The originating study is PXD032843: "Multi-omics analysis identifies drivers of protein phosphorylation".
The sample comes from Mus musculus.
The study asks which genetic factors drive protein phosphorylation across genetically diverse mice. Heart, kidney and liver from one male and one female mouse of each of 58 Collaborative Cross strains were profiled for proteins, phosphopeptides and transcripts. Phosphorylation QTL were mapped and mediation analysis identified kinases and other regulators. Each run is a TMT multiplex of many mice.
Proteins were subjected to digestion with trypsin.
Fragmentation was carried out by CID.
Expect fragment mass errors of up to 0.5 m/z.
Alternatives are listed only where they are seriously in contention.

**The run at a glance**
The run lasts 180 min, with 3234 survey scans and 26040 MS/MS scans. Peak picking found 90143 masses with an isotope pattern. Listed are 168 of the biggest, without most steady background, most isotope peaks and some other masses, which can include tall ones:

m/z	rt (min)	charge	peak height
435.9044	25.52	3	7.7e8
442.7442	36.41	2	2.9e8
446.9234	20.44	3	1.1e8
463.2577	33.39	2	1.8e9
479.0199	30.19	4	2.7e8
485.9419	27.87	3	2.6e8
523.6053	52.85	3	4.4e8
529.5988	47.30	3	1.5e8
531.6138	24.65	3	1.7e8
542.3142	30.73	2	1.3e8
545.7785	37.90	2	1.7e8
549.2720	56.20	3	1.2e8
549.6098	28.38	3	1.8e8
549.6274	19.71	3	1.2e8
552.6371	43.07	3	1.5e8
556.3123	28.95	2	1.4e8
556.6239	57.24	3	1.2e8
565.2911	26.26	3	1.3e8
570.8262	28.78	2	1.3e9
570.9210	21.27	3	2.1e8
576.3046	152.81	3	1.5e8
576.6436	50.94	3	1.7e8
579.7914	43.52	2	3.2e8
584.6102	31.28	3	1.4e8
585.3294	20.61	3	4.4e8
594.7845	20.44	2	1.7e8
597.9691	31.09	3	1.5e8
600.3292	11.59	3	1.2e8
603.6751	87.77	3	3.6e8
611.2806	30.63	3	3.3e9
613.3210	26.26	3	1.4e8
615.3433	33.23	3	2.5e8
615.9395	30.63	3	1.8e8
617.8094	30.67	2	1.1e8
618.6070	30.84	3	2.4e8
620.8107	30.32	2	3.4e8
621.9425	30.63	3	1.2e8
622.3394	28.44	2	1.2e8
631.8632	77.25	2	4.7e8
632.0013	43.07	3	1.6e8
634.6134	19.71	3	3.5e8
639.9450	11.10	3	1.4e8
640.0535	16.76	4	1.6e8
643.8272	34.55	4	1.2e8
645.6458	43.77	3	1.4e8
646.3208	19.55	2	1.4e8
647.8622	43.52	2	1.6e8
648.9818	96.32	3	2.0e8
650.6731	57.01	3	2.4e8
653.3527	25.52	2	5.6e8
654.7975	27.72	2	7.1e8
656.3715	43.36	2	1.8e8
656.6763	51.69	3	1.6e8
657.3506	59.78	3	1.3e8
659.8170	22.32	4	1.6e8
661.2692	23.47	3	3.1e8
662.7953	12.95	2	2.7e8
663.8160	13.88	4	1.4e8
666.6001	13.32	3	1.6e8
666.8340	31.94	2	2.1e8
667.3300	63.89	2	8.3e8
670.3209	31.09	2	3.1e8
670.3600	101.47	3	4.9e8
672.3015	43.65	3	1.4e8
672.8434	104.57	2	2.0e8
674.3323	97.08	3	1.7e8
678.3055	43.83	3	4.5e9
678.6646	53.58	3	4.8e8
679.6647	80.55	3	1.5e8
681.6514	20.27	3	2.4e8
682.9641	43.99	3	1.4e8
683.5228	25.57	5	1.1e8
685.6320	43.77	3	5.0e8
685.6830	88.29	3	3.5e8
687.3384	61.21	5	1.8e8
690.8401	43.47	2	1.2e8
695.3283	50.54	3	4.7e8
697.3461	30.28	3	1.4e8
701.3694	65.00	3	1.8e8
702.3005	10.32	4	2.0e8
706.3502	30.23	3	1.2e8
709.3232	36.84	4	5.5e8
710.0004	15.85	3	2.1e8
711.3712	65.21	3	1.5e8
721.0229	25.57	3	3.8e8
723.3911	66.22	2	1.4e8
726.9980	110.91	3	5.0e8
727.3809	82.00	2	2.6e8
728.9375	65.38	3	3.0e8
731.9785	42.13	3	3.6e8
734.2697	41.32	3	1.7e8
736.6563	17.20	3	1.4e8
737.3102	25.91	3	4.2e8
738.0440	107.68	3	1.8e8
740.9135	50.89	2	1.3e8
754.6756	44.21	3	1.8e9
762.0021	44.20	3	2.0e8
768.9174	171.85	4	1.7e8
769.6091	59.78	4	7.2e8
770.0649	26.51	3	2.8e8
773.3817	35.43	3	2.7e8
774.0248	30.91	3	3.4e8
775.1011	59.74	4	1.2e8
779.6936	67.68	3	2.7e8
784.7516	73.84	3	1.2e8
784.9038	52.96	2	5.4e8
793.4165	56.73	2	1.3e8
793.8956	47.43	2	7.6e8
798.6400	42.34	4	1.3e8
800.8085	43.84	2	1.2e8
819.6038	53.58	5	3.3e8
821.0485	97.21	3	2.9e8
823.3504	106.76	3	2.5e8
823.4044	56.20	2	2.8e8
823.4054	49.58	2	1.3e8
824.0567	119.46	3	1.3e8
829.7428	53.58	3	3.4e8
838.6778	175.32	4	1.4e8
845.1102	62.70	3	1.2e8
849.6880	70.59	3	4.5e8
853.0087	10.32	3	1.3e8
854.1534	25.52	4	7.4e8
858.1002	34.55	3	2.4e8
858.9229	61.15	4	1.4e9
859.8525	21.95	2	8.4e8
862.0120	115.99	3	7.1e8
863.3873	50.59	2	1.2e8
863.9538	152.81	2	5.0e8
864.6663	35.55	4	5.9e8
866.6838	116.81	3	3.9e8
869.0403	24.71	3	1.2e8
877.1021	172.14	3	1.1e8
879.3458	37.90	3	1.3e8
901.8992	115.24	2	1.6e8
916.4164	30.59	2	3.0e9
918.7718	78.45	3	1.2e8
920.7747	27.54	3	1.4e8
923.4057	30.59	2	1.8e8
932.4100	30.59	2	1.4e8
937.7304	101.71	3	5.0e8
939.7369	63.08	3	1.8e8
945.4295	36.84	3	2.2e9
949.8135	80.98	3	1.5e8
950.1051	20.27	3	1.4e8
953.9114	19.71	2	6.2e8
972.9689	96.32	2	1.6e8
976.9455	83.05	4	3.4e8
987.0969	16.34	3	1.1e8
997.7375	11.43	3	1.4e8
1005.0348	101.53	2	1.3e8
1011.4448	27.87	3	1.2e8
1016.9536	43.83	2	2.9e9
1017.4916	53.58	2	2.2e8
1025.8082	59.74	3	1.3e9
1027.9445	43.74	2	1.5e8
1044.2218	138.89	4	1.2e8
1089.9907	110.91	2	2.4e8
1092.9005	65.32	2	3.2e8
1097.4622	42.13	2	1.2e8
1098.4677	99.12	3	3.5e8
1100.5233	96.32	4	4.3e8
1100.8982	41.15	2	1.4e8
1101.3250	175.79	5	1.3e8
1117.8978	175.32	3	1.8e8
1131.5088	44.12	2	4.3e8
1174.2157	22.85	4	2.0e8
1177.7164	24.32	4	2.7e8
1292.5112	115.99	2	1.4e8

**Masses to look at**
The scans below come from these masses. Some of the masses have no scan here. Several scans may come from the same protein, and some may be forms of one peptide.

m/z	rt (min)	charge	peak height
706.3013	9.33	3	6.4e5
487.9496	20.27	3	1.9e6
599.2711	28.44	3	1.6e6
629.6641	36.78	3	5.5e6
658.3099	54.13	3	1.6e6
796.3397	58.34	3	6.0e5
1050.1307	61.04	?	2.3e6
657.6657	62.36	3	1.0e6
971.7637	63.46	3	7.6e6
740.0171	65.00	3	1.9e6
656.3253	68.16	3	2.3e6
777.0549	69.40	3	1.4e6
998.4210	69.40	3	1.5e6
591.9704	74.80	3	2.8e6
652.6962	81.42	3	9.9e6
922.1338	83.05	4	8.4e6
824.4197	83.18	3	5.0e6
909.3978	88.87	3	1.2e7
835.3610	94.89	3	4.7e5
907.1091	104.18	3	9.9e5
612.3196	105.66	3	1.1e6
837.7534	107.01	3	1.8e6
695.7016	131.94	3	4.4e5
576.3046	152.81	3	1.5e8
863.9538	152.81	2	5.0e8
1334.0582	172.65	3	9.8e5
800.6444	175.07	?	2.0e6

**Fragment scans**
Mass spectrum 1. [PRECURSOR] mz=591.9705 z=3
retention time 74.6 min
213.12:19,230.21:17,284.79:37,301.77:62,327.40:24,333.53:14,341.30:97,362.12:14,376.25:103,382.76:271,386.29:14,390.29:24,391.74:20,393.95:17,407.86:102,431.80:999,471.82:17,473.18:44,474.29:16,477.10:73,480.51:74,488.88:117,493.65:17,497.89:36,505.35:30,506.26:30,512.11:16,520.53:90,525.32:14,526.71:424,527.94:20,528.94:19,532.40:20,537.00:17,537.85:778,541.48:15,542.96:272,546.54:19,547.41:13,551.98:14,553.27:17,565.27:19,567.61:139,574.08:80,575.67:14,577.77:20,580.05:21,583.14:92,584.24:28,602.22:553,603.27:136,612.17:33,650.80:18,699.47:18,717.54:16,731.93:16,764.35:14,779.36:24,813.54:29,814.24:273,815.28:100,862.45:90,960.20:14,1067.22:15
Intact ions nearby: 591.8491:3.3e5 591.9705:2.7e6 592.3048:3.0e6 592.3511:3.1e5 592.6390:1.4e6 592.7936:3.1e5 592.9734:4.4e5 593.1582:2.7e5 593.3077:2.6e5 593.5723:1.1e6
ID: (tmt)-RLS(ph)LT(ph)PDPEK(tmt)
How sure: 99%
Next best: none
Marked peaks: 431.80 (b5-H3PO4++), 537.85 (b7-H3PO4++), 602.22 (y3), 814.24 (y5), 603.27 (y3 isotope), 376.25 (y1), 407.86 (y5++), 815.28 (y5 isotope), 341.30 (b4-H3PO4++), 862.45 (b5-H3PO4), 520.53 (b6-H2O++ or b6-NH3++), 301.77 (y3++), 284.79 (b3-H3PO4++), 505.35 (y2), 779.36 (b4), 390.29 (b4++), 577.77 (b7-H2O++)

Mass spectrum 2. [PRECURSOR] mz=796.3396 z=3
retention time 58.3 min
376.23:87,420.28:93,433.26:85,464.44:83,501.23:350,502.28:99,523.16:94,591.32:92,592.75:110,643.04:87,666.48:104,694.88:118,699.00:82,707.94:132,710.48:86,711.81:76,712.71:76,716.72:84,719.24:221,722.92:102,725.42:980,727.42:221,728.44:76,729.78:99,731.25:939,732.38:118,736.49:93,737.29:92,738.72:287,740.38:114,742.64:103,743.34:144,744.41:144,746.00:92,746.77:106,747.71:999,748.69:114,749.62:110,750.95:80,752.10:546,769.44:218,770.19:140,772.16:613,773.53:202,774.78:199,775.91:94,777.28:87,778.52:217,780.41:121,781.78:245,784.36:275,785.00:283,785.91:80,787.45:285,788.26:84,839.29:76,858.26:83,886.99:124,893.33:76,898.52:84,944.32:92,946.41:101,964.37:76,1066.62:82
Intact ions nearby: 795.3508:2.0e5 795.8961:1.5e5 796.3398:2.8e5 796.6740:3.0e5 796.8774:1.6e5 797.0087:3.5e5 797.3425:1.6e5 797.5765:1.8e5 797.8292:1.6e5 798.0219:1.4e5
ID: (tmt)-TAVPQLSEGDGYS(ph)SENTS(ph)R
How sure: 15%
Next best: (tmt)-TAVPQLSEGDGYS(ph)S(ph)ENTSR (15%); (tmt)-TAVPQLSEGDGYSS(ph)ENTS(ph)R (10%); (tmt)-TAVPQLSEGDGYS(ph)SENT(ph)SR (10%)
Marked peaks for the first candidate: 731.25 (y12++), 501.23 (b3), 502.28 (b3 isotope), 643.04 (b11++), 839.29 (b6)

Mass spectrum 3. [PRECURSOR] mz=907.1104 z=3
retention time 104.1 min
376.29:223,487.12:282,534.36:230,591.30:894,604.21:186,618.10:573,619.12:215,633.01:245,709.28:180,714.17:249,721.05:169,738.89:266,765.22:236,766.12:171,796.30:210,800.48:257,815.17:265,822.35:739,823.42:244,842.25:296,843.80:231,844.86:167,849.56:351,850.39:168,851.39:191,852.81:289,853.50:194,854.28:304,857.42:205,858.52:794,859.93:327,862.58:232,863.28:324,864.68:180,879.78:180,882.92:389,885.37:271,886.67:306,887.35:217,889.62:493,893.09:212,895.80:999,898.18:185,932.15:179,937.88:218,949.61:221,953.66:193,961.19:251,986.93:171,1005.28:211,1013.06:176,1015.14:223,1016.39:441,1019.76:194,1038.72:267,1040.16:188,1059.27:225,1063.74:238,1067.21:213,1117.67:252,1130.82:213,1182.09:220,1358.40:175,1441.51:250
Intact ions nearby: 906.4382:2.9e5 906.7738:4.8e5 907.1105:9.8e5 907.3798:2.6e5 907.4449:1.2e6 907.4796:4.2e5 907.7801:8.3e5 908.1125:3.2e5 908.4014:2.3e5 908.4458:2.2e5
ID: (tmt)-IGGDAATTVNNNT(ph)PDFGFGGQK(tmt)
How sure: 90%
Next best: none
Marked peaks: 591.30 (y9++), 822.35 (y6), 618.10 (y4), 852.81 (y13++), 487.12 (y2-NH3), 1038.72 (y17++), 738.89 (y11++), 815.17 (b7), 714.17 (b6), 823.42 (y6 isotope), 765.22 (y5), 1059.27 (b20-H3PO4++), 376.29 (y1), 949.61 (b16++), 619.12 (y4 isotope), 853.50 (y14-H3PO4++), 898.18 (b8-H2O)

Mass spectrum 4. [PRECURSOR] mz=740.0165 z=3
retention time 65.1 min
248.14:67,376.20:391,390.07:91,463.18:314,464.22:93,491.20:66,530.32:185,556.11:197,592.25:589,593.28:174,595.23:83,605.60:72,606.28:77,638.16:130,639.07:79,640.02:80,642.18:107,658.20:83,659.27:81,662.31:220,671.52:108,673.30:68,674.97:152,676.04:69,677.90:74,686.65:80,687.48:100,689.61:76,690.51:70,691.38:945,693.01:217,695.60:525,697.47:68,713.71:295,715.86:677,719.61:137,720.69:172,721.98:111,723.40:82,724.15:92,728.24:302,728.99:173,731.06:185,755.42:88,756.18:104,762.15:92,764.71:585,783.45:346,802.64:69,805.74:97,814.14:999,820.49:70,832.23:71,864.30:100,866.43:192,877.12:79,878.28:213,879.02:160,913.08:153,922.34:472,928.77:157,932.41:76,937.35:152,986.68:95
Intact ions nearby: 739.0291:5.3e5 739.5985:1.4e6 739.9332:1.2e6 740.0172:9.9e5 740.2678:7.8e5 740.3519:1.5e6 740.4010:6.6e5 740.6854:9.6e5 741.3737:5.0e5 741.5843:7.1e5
ID: (tmt)-C(cam)EENTS(ph)PTLDAVESK(tmt)
How sure: 75%
Next best: (tmt)-C(cam)EENT(ph)SPTLDAVESK(tmt) (20%); (tmt)-C(cam)EENTSPT(ph)LDAVESK(tmt) (5%)
Marked peaks for the first candidate: 814.14 (b12++), 691.38 (y4), 592.25 (y3), 764.71 (b11++ or b12-H3PO4++), 922.34 (b14++), 376.20 (y1), 463.18 (y2), 662.31 (b9-H2O++), 878.28 (b13++), 593.28 (y3 isotope), 671.52 (b9++), 464.22 (y2 isotope), 762.15 (b4 or y5), 390.07 (b1), 755.42 (b11-H2O++), 595.23 (y9++), 932.41 (b6-H3PO4), 605.60 (b8-H2O++), 673.30 (y4-H2O), 491.20 (a2)

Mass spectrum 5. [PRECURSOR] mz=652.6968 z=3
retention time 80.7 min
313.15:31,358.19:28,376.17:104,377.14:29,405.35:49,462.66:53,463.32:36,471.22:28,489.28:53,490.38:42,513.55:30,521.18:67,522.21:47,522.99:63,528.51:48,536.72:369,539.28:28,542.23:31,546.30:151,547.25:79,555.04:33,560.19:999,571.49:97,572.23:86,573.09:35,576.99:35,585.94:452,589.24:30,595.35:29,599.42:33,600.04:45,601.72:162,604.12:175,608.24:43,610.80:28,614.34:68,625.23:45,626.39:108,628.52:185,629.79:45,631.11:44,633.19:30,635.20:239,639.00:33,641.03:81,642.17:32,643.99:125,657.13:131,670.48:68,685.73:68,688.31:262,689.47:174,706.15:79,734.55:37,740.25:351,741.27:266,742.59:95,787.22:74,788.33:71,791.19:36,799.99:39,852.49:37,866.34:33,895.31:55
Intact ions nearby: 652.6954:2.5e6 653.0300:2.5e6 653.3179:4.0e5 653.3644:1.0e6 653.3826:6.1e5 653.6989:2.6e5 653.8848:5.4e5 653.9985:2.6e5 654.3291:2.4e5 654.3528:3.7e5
ID: (tmt)-QIADT(ph)PPHVAAGLK(tmt)
How sure: 99%
Next best: none
Marked peaks: 560.19 (y9++), 585.94 (b9-H3PO4++), 536.72 (b8-H3PO4++), 740.25 (b5-H3PO4), 688.31 (y5), 635.20 (b9++), 601.72 (y10-H3PO4++), 546.30 (y3), 657.13 (b4 or b11-H3PO4++), 376.17 (y1), 489.28 (y2), 462.66 (y7++), 542.23 (b3), 377.14 (y1 isotope)

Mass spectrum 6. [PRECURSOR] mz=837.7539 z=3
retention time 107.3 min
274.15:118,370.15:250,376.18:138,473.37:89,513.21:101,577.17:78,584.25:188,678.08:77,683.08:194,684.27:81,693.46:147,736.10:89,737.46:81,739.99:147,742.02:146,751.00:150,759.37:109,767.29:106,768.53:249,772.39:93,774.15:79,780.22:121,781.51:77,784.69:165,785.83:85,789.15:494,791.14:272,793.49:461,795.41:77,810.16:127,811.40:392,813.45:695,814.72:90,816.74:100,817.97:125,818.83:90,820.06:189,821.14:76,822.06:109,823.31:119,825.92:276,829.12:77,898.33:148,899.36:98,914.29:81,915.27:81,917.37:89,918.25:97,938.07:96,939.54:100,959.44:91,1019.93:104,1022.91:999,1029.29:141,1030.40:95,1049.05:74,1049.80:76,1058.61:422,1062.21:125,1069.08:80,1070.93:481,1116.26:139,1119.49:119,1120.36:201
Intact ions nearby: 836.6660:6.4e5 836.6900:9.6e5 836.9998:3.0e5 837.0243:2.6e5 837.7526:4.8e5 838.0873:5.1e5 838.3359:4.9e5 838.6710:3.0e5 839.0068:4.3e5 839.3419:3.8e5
ID: (tmt)-S(ph)PTGPSNSFLANMGGTVAHK(tmt)
How sure: 35%
Next best: (tmt)-SPTGPSNS(ph)FLANMGGTVAHK(tmt) (30%); (tmt)-SPTGPS(ph)NSFLANMGGTVAHK(tmt) (20%); (tmt)-SPT(ph)GPSNSFLANMGGTVAHK(tmt) (10%)
Marked peaks for the first candidate: 584.25 (y3), 898.33 (y7), 742.02 (b12++), 1029.29 (y8), 376.18 (y1), 823.31 (y6-H2O), 767.29 (y5-NH3), 513.21 (y2), 899.36 (y7 isotope), 1030.40 (y8 isotope), 577.17 (b3-H2O), 781.51 (y13++), 1049.05 (y19-H2O++)

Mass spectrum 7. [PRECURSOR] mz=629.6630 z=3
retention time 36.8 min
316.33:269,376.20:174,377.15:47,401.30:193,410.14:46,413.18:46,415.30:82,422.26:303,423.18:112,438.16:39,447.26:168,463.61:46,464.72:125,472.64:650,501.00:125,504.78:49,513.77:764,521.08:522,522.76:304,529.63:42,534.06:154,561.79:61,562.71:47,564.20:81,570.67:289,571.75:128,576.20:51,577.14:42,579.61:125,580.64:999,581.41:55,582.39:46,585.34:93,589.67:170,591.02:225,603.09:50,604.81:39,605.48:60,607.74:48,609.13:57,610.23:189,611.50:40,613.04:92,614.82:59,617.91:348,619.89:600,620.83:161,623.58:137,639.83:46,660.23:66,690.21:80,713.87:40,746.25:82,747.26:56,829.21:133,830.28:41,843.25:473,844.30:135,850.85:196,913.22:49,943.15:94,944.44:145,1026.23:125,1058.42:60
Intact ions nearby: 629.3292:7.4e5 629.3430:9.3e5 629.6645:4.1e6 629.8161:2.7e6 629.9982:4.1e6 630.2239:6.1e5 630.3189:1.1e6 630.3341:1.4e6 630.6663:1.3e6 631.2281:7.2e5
ID: (tmt)-AHT(ph)PLNTPDPSAK(tmt)
How sure: 99%
Next best: none
Marked peaks: 513.77 (b7-H2O++), 472.64 (y7++ or b6++), 619.89 (b9-H2O++), 521.08 (b3-H3PO4), 843.25 (y6), 522.76 (b7++), 422.26 (y6++), 316.33 (y4++), 591.02 (a3), 376.20 (y1), 447.26 (y2), 534.06 (y3), 944.44 (y7), 623.58 (precursor-H2O+++), 844.30 (y6 isotope), 829.21 (b5), 579.61 (b9-H3PO4++), 943.15 (b6), 415.30 (b5++), 746.25 (y5), 1058.42 (y8), 377.15 (y1 isotope), 410.14 (a2), 830.28 (b5 isotope), 438.16 (b2)

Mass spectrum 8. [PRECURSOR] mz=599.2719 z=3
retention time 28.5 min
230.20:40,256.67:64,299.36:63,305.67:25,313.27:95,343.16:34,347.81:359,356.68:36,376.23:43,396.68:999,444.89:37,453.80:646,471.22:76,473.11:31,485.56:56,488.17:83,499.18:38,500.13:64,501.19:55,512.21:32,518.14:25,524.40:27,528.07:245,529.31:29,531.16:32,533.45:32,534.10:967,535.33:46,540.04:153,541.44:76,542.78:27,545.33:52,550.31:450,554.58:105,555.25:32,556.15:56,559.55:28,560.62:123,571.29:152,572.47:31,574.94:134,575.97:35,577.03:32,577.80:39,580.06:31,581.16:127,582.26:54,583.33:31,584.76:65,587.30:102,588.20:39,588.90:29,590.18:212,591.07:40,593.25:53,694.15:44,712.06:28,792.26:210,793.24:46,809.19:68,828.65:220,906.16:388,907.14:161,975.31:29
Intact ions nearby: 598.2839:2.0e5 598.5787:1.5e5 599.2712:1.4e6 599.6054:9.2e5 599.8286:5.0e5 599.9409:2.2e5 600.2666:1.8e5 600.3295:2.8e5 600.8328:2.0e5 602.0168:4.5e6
ID: (tmt)-RGS(ph)LS(ph)PPSSAYER
How sure: 99%
Next best: none
Marked peaks: 396.68 (b5-H3PO4++), 534.10 (b7-H2O++ or b7-NH3++), 453.80 (y8++), 906.16 (y8), 347.81 (y6-H2O++), 792.26 (b5-H3PO4 or y7-NH3), 907.14 (y8 isotope), 581.16 (b9-H3PO4++), 313.27 (b4-H3PO4++ or y5++), 488.17 (y9-H3PO4++), 256.67 (b3-H3PO4++), 356.68 (y6++), 542.78 (b7++)

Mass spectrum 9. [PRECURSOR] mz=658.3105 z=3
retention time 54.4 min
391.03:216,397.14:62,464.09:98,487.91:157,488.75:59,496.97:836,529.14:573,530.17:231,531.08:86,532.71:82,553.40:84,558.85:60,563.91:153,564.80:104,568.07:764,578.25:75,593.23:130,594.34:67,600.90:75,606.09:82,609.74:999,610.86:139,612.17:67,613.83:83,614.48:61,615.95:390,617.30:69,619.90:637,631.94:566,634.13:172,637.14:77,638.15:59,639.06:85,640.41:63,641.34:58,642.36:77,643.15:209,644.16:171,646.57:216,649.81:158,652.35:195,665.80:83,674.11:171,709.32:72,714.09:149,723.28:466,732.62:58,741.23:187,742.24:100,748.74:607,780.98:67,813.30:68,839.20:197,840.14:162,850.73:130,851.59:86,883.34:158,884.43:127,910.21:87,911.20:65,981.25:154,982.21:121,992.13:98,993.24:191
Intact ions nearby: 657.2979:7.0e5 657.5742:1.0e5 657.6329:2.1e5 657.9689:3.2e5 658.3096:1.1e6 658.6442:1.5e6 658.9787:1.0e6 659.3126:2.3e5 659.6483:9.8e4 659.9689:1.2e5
ID: (tmt)-S(ph)LTLDAAPDHNPPC(cam)R
How sure: 70%
Next best: (tmt)-SLT(ph)LDAAPDHNPPC(cam)R (25%)
Marked peaks for the first candidate: 496.97 (y8++), 568.07 (y10++), 529.14 (y4), 723.28 (b11++ or y13-H2O++), 530.17 (y4 isotope), 643.15 (y5), 839.20 (b5), 652.35 (precursor-H2O+++), 741.23 (b5-H3PO4), 883.34 (b7-H3PO4), 981.25 (b7), 850.73 (b14-H3PO4++), 593.23 (b3-H2O), 982.21 (b7 isotope), 742.24 (b5-H3PO4 isotope), 992.13 (y8), 910.21 (b6), 665.80 (b10++), 594.34 (b3-H2O isotope), 911.20 (b6 isotope), 397.14 (b1)

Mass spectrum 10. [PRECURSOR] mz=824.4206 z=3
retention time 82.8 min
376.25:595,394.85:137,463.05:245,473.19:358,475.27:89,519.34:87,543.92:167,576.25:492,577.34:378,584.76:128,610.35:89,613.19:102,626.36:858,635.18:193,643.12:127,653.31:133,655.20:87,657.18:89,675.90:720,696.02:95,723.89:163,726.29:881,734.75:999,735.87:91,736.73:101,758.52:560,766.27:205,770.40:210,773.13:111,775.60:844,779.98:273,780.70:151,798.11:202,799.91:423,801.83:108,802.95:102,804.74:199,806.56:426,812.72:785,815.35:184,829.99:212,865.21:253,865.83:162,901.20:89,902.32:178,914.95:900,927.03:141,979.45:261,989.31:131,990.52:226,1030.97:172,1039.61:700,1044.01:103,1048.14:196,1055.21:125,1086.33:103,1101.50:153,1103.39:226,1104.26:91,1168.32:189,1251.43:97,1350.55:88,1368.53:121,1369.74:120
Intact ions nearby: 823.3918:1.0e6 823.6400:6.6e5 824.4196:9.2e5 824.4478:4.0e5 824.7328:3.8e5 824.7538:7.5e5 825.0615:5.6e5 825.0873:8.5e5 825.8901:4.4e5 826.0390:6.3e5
ID: (tmt)-SNS(ph)LSEQLTVNSNPDTVK(tmt)
How sure: 60%
Next best: (tmt)-SNSLS(ph)EQLTVNSNPDTVK(tmt) (25%); (tmt)-S(ph)NSLSEQLTVNSNPDTVK(tmt) (10%)
Marked peaks for the first candidate: 626.36 (b9-H2O++), 675.90 (b10-H2O++), 1039.61 (b17-H2O++), 376.25 (y1), 576.25 (y3), 1103.39 (y8), 798.11 (b5), 635.18 (b9++), 1168.32 (b8), 902.32 (y6), 394.85 (y5++), 989.31 (y7), 1055.21 (b7), 1368.53 (b10), 773.13 (y12++), 1086.33 (y8-NH3), 613.19 (b4-H3PO4), 1251.43 (b9-H2O), 1104.26 (y8 isotope), 475.27 (y2), 1350.55 (b10-H2O)

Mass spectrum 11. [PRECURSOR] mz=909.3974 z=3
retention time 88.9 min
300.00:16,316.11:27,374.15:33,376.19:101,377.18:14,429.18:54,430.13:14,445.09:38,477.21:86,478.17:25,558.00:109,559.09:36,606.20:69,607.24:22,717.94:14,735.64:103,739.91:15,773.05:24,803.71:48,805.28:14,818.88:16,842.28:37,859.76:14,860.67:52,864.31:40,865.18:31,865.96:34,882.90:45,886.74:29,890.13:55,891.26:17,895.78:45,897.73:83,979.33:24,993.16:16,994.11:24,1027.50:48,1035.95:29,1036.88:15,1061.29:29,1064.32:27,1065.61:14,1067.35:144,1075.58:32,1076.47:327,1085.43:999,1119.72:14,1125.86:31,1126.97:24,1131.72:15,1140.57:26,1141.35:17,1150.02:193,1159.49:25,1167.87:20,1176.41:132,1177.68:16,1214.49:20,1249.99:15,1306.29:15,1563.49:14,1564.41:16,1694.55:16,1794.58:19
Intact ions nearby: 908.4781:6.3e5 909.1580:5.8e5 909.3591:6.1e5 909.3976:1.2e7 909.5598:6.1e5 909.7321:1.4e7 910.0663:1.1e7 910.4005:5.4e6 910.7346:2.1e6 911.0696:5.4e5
ID: (ac)-AADEEPDS(ph)PSGALQTAAEEEETK(tmt)
How sure: 85%
Next best: (ac)-AADEEPDSPS(ph)GALQTAAEEEETK(tmt) (10%)
Marked peaks for the first candidate: 1085.43 (y18++), 1076.47 (b21-H3PO4++), 1176.41 (b22++), 558.00 (b5), 735.64 (y4), 376.19 (y1), 477.21 (y2), 606.20 (y3), 429.18 (b4), 1027.50 (y17-H2O++), 803.71 (y13++), 882.90 (b18-H3PO4++), 864.31 (y5), 559.09 (b5 isotope), 1035.95 (y18-H3PO4++), 1064.32 (y7), 1140.57 (y19-H2O++), 478.17 (y2 isotope), 979.33 (y16++), 607.24 (y3 isotope), 377.18 (y1 isotope), 430.13 (b4 isotope)

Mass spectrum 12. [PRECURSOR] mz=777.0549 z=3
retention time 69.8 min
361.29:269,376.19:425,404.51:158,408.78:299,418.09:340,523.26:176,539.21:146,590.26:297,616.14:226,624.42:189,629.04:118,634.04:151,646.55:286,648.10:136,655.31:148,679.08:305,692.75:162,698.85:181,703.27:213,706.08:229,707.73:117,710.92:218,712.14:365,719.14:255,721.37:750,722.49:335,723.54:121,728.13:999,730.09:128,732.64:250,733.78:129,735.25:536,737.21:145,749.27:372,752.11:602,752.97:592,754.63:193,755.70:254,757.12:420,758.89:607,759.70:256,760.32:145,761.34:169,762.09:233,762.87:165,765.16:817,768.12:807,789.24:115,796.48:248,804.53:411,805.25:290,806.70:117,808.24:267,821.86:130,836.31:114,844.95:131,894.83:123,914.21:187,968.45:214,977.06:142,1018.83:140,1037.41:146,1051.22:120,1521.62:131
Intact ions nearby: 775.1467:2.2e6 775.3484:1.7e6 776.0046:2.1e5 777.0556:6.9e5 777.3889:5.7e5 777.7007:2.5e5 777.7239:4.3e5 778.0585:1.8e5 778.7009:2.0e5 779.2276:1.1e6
ID: (tmt)-TGS(ph)PTPSNQLNDSPTFK(tmt)
How sure: 85%
Next best: (tmt)-TGSPT(ph)PSNQLNDSPTFK(tmt) (10%)
Marked peaks for the first candidate: 721.37 (y4), 752.11 (b12-H2O++ or b6-H3PO4), 735.25 (b5-H2O), 376.19 (y1), 712.14 (b12-H3PO4++), 722.49 (y4 isotope), 590.26 (b9++), 805.25 (b13++), 646.55 (b10++), 361.29 (y4++), 808.24 (y5), 755.70 (b13-H3PO4++), 968.45 (b16-H2O++), 703.27 (y4-H2O), 624.42 (y3), 523.26 (y2), 761.34 (b12++), 655.31 (b5-H3PO4 or b11-H3PO4++), 1037.41 (y7), 1521.62 (b12), 894.83 (b15-H2O++), 1051.22 (b8), 789.24 (y12++)

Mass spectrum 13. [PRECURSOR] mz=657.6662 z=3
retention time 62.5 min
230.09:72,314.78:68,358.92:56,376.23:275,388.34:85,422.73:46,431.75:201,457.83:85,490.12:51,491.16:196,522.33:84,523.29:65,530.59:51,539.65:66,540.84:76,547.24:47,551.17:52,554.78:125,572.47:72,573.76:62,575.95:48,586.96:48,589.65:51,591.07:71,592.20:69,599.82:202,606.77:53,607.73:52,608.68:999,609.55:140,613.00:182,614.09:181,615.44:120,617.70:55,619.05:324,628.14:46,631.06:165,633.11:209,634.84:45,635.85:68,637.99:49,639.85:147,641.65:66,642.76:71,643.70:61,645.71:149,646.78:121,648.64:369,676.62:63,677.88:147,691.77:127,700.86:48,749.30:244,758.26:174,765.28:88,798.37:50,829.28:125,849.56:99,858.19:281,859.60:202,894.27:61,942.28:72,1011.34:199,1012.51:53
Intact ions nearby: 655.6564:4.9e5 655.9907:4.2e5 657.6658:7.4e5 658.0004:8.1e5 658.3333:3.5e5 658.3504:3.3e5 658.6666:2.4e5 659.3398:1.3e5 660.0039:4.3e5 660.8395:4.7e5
ID: (tmt)-EMEPLLS(ph)PHHDK(tmt)
How sure: 99%
Next best: none
Marked peaks: 619.05 (b3), 376.23 (y1), 749.30 (b11-H3PO4++), 431.75 (y5++), 1011.34 (b7-H3PO4 or y6-H2O), 491.16 (y2), 691.77 (b10-H3PO4++), 554.78 (b8-H3PO4++), 829.28 (b5), 765.28 (y4), 942.28 (b6), 490.12 (b2)

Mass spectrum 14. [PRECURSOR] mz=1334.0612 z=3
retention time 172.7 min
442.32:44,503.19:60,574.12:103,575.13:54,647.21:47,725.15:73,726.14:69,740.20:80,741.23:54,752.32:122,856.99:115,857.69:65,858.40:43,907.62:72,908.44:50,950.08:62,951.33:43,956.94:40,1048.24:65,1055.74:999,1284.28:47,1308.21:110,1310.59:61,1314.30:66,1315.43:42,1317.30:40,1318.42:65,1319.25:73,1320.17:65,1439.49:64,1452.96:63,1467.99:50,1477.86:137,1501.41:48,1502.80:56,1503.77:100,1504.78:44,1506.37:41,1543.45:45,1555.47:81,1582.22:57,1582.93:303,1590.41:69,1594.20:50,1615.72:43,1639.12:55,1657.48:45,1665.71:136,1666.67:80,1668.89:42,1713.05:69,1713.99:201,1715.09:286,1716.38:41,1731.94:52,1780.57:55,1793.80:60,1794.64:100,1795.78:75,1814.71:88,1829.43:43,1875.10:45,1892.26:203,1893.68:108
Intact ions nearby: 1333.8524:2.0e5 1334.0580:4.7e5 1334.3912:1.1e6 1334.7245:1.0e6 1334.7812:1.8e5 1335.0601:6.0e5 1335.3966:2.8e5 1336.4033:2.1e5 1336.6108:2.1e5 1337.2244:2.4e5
ID: (tmt)-DSAAPS(ph)PIPASDSLSADPVVTPLPLPLK(tmt)PGEPGLR
How sure: 65%
Next best: (tmt)-DSAAPSPIPAS(ph)DSLSADPVVTPLPLPLK(tmt)PGEPGLR (10%); (tmt)-DSAAPSPIPASDS(ph)LSADPVVTPLPLPLK(tmt)PGEPGLR (10%); (tmt)-DSAAPSPIPASDSLS(ph)ADPVVTPLPLPLK(tmt)PGEPGLR (5%)
Marked peaks for the first candidate: 1715.09 (b30++), 1713.99 (y31++), 1665.71 (y30++), 752.32 (y12++), 856.99 (y14++), 574.12 (b4), 740.20 (b6-H3PO4), 725.15 (y7), 907.62 (y15++), 1713.05 (y14), 1048.24 (b8), 503.19 (b3), 1793.80 (b17-H3PO4), 1502.80 (y12), 442.32 (y4)

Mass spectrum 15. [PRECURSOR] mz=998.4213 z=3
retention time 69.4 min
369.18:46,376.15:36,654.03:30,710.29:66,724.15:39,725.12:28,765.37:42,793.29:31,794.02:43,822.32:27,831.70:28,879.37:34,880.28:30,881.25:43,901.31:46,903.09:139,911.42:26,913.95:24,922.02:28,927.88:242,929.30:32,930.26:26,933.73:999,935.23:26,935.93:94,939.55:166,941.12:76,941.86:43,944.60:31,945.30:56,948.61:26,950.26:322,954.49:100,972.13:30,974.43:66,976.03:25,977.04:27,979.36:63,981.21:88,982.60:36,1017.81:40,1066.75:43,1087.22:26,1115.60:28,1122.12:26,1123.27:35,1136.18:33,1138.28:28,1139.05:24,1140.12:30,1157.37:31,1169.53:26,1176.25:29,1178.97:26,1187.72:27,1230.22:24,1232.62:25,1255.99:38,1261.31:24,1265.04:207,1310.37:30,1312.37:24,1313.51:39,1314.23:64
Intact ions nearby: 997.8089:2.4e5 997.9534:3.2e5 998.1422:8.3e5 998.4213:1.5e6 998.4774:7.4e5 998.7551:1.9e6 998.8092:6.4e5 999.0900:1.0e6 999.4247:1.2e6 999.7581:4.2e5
ID: (tmt)-HNQDSQHC(cam)S(ph)LS(ph)GDEEDELFK(tmt)
How sure: 55%
Next best: (tmt)-HNQDS(ph)QHC(cam)SLS(ph)GDEEDELFK(tmt) (30%); (tmt)-HNQDS(ph)QHC(cam)S(ph)LSGDEEDELFK(tmt) (15%)
Marked peaks for the first candidate: 950.26 (y13-H2O++), 1265.04 (y19-H3PO4++), 939.55 (b6), 765.37 (y4), 724.15 (b4), 376.15 (y1)

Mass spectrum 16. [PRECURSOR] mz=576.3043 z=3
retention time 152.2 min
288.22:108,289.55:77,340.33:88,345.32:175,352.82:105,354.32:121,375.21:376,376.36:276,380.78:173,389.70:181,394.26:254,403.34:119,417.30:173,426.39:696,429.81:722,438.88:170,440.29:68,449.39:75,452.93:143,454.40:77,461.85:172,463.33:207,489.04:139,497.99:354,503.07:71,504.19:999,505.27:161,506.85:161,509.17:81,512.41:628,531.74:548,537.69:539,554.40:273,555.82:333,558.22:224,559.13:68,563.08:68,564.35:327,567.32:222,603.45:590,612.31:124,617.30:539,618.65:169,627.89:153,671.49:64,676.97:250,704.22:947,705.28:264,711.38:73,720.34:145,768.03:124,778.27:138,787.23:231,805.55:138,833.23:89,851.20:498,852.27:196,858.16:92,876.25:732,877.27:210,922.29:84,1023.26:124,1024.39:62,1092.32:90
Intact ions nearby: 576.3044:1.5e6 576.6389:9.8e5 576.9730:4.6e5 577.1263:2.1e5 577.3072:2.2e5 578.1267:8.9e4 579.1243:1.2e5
ID: (tmt)-PLS(ph)PTAFSLESLR
How sure: 90%
Next best: none
Marked peaks: 504.19 (y4), 704.22 (b4 or y6), 876.25 (b6), 429.81 (b6-H2O++), 426.39 (y7++), 512.41 (y9++ or b7++), 603.45 (b9-H2O++), 617.30 (y5), 851.20 (y7), 375.21 (y3), 555.82 (b8++), 676.97 (b10++), 787.23 (b5-H2O), 877.27 (b6 isotope), 463.33 (b7-H3PO4++), 852.27 (y7 isotope), 389.70 (b6-H3PO4++), 461.85 (y8++), 438.88 (b6++), 505.27 (y4 isotope), 506.85 (b8-H3PO4++), 627.89 (b10-H3PO4++), 720.34 (b11++), 778.27 (b6-H3PO4), 1023.26 (b7 or y9), 612.31 (b9++), 288.22 (y2), 352.82 (y6++), 922.29 (y8), 509.17 (b3-H3PO4), 711.38 (b11-H2O++), 563.08 (b9-H3PO4++), 440.29 (b2), 671.49 (b11-H3PO4++)

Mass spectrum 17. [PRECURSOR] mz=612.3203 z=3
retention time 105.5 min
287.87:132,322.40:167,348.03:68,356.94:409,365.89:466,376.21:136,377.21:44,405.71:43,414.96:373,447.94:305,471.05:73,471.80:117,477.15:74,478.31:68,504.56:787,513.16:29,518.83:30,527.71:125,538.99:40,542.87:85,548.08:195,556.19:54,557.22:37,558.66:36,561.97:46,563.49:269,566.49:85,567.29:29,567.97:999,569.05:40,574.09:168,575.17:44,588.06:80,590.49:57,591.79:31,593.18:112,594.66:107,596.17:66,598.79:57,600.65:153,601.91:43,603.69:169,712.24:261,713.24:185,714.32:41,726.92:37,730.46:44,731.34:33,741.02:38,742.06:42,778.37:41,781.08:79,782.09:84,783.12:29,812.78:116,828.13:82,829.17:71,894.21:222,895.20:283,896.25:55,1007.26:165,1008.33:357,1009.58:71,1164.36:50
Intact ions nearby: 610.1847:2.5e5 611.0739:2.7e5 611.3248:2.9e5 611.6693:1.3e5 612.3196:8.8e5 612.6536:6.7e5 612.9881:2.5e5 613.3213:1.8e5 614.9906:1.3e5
ID: (tmt)-AAMYDIISS(ph)PTK(tmt)
How sure: 95%
Next best: none
Marked peaks: 504.56 (b7++), 365.89 (y5-H3PO4++), 414.96 (y5++), 447.94 (b6++), 894.21 (b6), 548.08 (b8++), 574.09 (y3), 1007.26 (b7), 376.21 (y1), 287.87 (y3++), 527.71 (y7++), 828.13 (y5), 781.08 (b5), 477.15 (y2), 471.05 (y6++), 556.19 (y3-H2O), 377.21 (y1 isotope), 575.17 (y3 isotope), 741.02 (y4)

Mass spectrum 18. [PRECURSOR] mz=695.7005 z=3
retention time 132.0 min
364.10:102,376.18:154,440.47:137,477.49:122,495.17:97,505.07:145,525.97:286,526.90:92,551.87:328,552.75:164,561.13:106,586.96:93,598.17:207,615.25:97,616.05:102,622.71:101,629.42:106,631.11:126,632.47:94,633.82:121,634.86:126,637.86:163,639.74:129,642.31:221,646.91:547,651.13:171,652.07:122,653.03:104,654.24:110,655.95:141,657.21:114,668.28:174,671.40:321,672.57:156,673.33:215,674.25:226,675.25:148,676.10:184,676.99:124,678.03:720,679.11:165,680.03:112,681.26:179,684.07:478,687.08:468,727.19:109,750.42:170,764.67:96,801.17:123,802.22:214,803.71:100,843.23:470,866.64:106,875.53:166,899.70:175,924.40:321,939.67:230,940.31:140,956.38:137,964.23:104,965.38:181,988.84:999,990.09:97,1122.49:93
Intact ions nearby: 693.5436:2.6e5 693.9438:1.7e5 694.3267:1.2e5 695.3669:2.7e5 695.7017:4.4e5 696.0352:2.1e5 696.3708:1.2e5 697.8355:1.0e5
ID: not identified

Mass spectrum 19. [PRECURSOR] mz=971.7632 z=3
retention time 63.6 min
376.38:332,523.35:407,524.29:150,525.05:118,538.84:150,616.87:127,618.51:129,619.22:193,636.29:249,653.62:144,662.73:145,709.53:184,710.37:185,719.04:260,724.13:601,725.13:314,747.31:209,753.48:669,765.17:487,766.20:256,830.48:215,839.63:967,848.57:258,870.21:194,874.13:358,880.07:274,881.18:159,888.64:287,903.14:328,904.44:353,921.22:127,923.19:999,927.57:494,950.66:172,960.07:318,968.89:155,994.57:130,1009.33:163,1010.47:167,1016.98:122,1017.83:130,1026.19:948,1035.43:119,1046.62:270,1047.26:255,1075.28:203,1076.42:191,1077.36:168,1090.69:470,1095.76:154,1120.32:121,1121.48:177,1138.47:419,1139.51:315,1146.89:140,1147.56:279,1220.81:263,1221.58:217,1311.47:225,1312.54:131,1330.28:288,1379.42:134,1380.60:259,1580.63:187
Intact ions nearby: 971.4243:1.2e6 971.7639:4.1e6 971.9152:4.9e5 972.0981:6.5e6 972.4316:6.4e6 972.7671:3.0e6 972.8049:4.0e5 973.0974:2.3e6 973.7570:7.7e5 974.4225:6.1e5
ID: (tmt)-HNQDSQHC(cam)SLS(ph)GDEEDELFK(tmt)
How sure: 70%
Next best: (tmt)-HNQDSQHC(cam)S(ph)LSGDEEDELFK(tmt) (25%)
Marked peaks for the first candidate: 839.63 (y12++ or b13-H3PO4++), 1026.19 (b16-H3PO4++), 753.48 (b11-H3PO4++), 724.13 (b4), 765.17 (y4), 1090.69 (b17-H3PO4++), 1138.47 (y7), 523.35 (y2), 376.38 (y1), 725.13 (b4 isotope), 888.64 (b13++), 1046.62 (y16-H3PO4++), 719.04 (b10++), 766.20 (y4 isotope), 636.29 (y3), 747.31 (y4-H2O or y11-H3PO4++), 1075.28 (b16++), 619.22 (y3-NH3 or b8++), 1121.48 (y7-NH3), 1009.33 (y6), 1095.76 (y16++), 524.29 (y2 isotope), 538.84 (b7++), 1146.89 (b18-H3PO4++), 1379.42 (y10-H3PO4), 1017.83 (b15++), 921.22 (b6-H2O)

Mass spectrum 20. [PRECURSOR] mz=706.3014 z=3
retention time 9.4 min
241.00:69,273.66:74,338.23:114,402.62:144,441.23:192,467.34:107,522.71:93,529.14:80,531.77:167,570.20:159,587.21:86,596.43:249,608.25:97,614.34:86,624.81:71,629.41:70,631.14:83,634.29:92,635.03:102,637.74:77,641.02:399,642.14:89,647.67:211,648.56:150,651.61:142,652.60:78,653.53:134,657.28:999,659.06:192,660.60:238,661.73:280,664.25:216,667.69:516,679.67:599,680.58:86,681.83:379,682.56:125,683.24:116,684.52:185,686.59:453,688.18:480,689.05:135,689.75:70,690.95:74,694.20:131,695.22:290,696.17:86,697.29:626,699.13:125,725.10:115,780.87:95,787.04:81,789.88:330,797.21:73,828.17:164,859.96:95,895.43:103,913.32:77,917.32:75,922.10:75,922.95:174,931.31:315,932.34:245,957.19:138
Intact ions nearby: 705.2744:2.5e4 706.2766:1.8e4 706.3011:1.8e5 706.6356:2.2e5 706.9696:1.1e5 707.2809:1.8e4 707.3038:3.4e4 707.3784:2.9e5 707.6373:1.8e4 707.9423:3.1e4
ID: (tmt)-AGT(ph)EEEEEEEEQSRR
How sure: 99%
Next best: none
Marked peaks: 657.28 (b9++), 789.88 (y12++), 596.43 (y9++), 441.23 (b3-H3PO4 or y10+++), 922.95 (b14-H3PO4++), 531.77 (y8++), 338.23 (y5++), 467.34 (y7++), 608.25 (b9-H3PO4++), 859.96 (y14-H3PO4++), 273.66 (y4++), 797.21 (b5)

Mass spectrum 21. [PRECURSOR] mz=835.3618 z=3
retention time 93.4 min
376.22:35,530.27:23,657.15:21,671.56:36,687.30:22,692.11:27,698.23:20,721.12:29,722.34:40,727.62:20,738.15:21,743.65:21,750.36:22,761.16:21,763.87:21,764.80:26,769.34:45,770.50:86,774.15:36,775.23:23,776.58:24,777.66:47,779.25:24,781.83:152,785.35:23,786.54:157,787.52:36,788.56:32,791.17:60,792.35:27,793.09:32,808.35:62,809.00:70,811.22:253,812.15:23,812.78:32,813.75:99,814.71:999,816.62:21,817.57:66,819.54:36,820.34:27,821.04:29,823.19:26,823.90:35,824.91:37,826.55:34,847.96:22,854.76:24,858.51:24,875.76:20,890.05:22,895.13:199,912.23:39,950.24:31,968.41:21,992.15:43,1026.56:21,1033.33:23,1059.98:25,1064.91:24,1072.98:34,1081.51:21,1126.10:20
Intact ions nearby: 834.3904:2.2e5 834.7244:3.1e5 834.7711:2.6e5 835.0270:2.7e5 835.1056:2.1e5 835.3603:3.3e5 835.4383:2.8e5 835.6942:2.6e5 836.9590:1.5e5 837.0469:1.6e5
ID: unknown

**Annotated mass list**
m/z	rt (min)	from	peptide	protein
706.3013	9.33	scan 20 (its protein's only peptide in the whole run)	(tmt)-AGT(ph)EEEEEEEEQSRR	Psmg1 (rests on one peptide)
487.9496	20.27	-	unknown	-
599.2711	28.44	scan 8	(tmt)-RGS(ph)LS(ph)PPSSAYER	Setd2
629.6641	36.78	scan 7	(tmt)-AHT(ph)PLNTPDPSAK(tmt)	Setd2
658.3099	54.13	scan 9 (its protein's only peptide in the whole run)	(tmt)-S(ph)LTLDAAPDHNPPC(cam)R (site uncertain)	Nbr1 (rests on one peptide)
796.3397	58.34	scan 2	(tmt)-TAVPQLSEGDGYS(ph)SENTS(ph)R (only a guess)	Setd2, if the peptide is right
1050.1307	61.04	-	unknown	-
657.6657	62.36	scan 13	(tmt)-EMEPLLS(ph)PHHDK(tmt)	Setd2
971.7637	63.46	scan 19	(tmt)-HNQDSQHC(cam)SLS(ph)GDEEDELFK(tmt) (site uncertain)	Fkbp15
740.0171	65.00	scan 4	(tmt)-C(cam)EENTS(ph)PTLDAVESK(tmt) (site uncertain)	Setd2
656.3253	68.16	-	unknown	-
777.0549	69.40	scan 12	(tmt)-TGS(ph)PTPSNQLNDSPTFK(tmt) (site uncertain)	Setd2
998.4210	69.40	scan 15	(tmt)-HNQDSQHC(cam)S(ph)LS(ph)GDEEDELFK(tmt) (site uncertain)	Fkbp15
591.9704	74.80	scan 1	(tmt)-RLS(ph)LT(ph)PDPEK(tmt)	Fkbp15
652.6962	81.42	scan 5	(tmt)-QIADT(ph)PPHVAAGLK(tmt)	Rbm17
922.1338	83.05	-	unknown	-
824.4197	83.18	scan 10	(tmt)-SNS(ph)LSEQLTVNSNPDTVK(tmt) (site uncertain)	Fkbp15
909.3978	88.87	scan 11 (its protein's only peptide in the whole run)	(ac)-AADEEPDS(ph)PSGALQTAAEEEETK(tmt) (site uncertain)	Ddx47 (rests on one peptide)
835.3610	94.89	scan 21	unknown	-
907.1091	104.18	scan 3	(tmt)-IGGDAATTVNNNT(ph)PDFGFGGQK(tmt)	Khsrp
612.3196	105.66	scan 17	(tmt)-AAMYDIISS(ph)PTK(tmt)	Nipbl
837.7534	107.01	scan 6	(tmt)-S(ph)PTGPSNSFLANMGGTVAHK(tmt) (site uncertain)	Rbm17
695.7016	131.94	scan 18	unknown	-
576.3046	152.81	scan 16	(tmt)-PLS(ph)PTAFSLESLR	Hal
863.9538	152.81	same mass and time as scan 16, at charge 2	(tmt)-PLS(ph)PTAFSLESLR	Hal
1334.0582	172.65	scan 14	(tmt)-DSAAPS(ph)PIPASDSLSADPVVTPLPLPLK(tmt)PGEPGLR (site uncertain)	Fkbp15
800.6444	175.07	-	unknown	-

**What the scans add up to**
- Scans 1, 10, 14, 15 and 19: 4 peptides of FK506-binding protein 15 (Fkbp15, Q6P9Q6). These scans cover residues 305-339, 342-359, 1089-1098 and 1149-1168 of its 1216 residues.
- Scans 4, 7, 8, 12 and 13: 5 peptides of Histone-lysine N-methyltransferase SETD2 (Setd2, E9Q5F9). These scans cover residues 612-628, 747-758, 885-899, 1825-1837 and 2051-2063 of its 2537 residues. Scan 2 may belong here too.
- Scans 5 and 6: 2 peptides of Splicing factor 45 (Rbm17, Q8JZX4). These scans cover residues 67-80 and 222-241 of its 405 residues.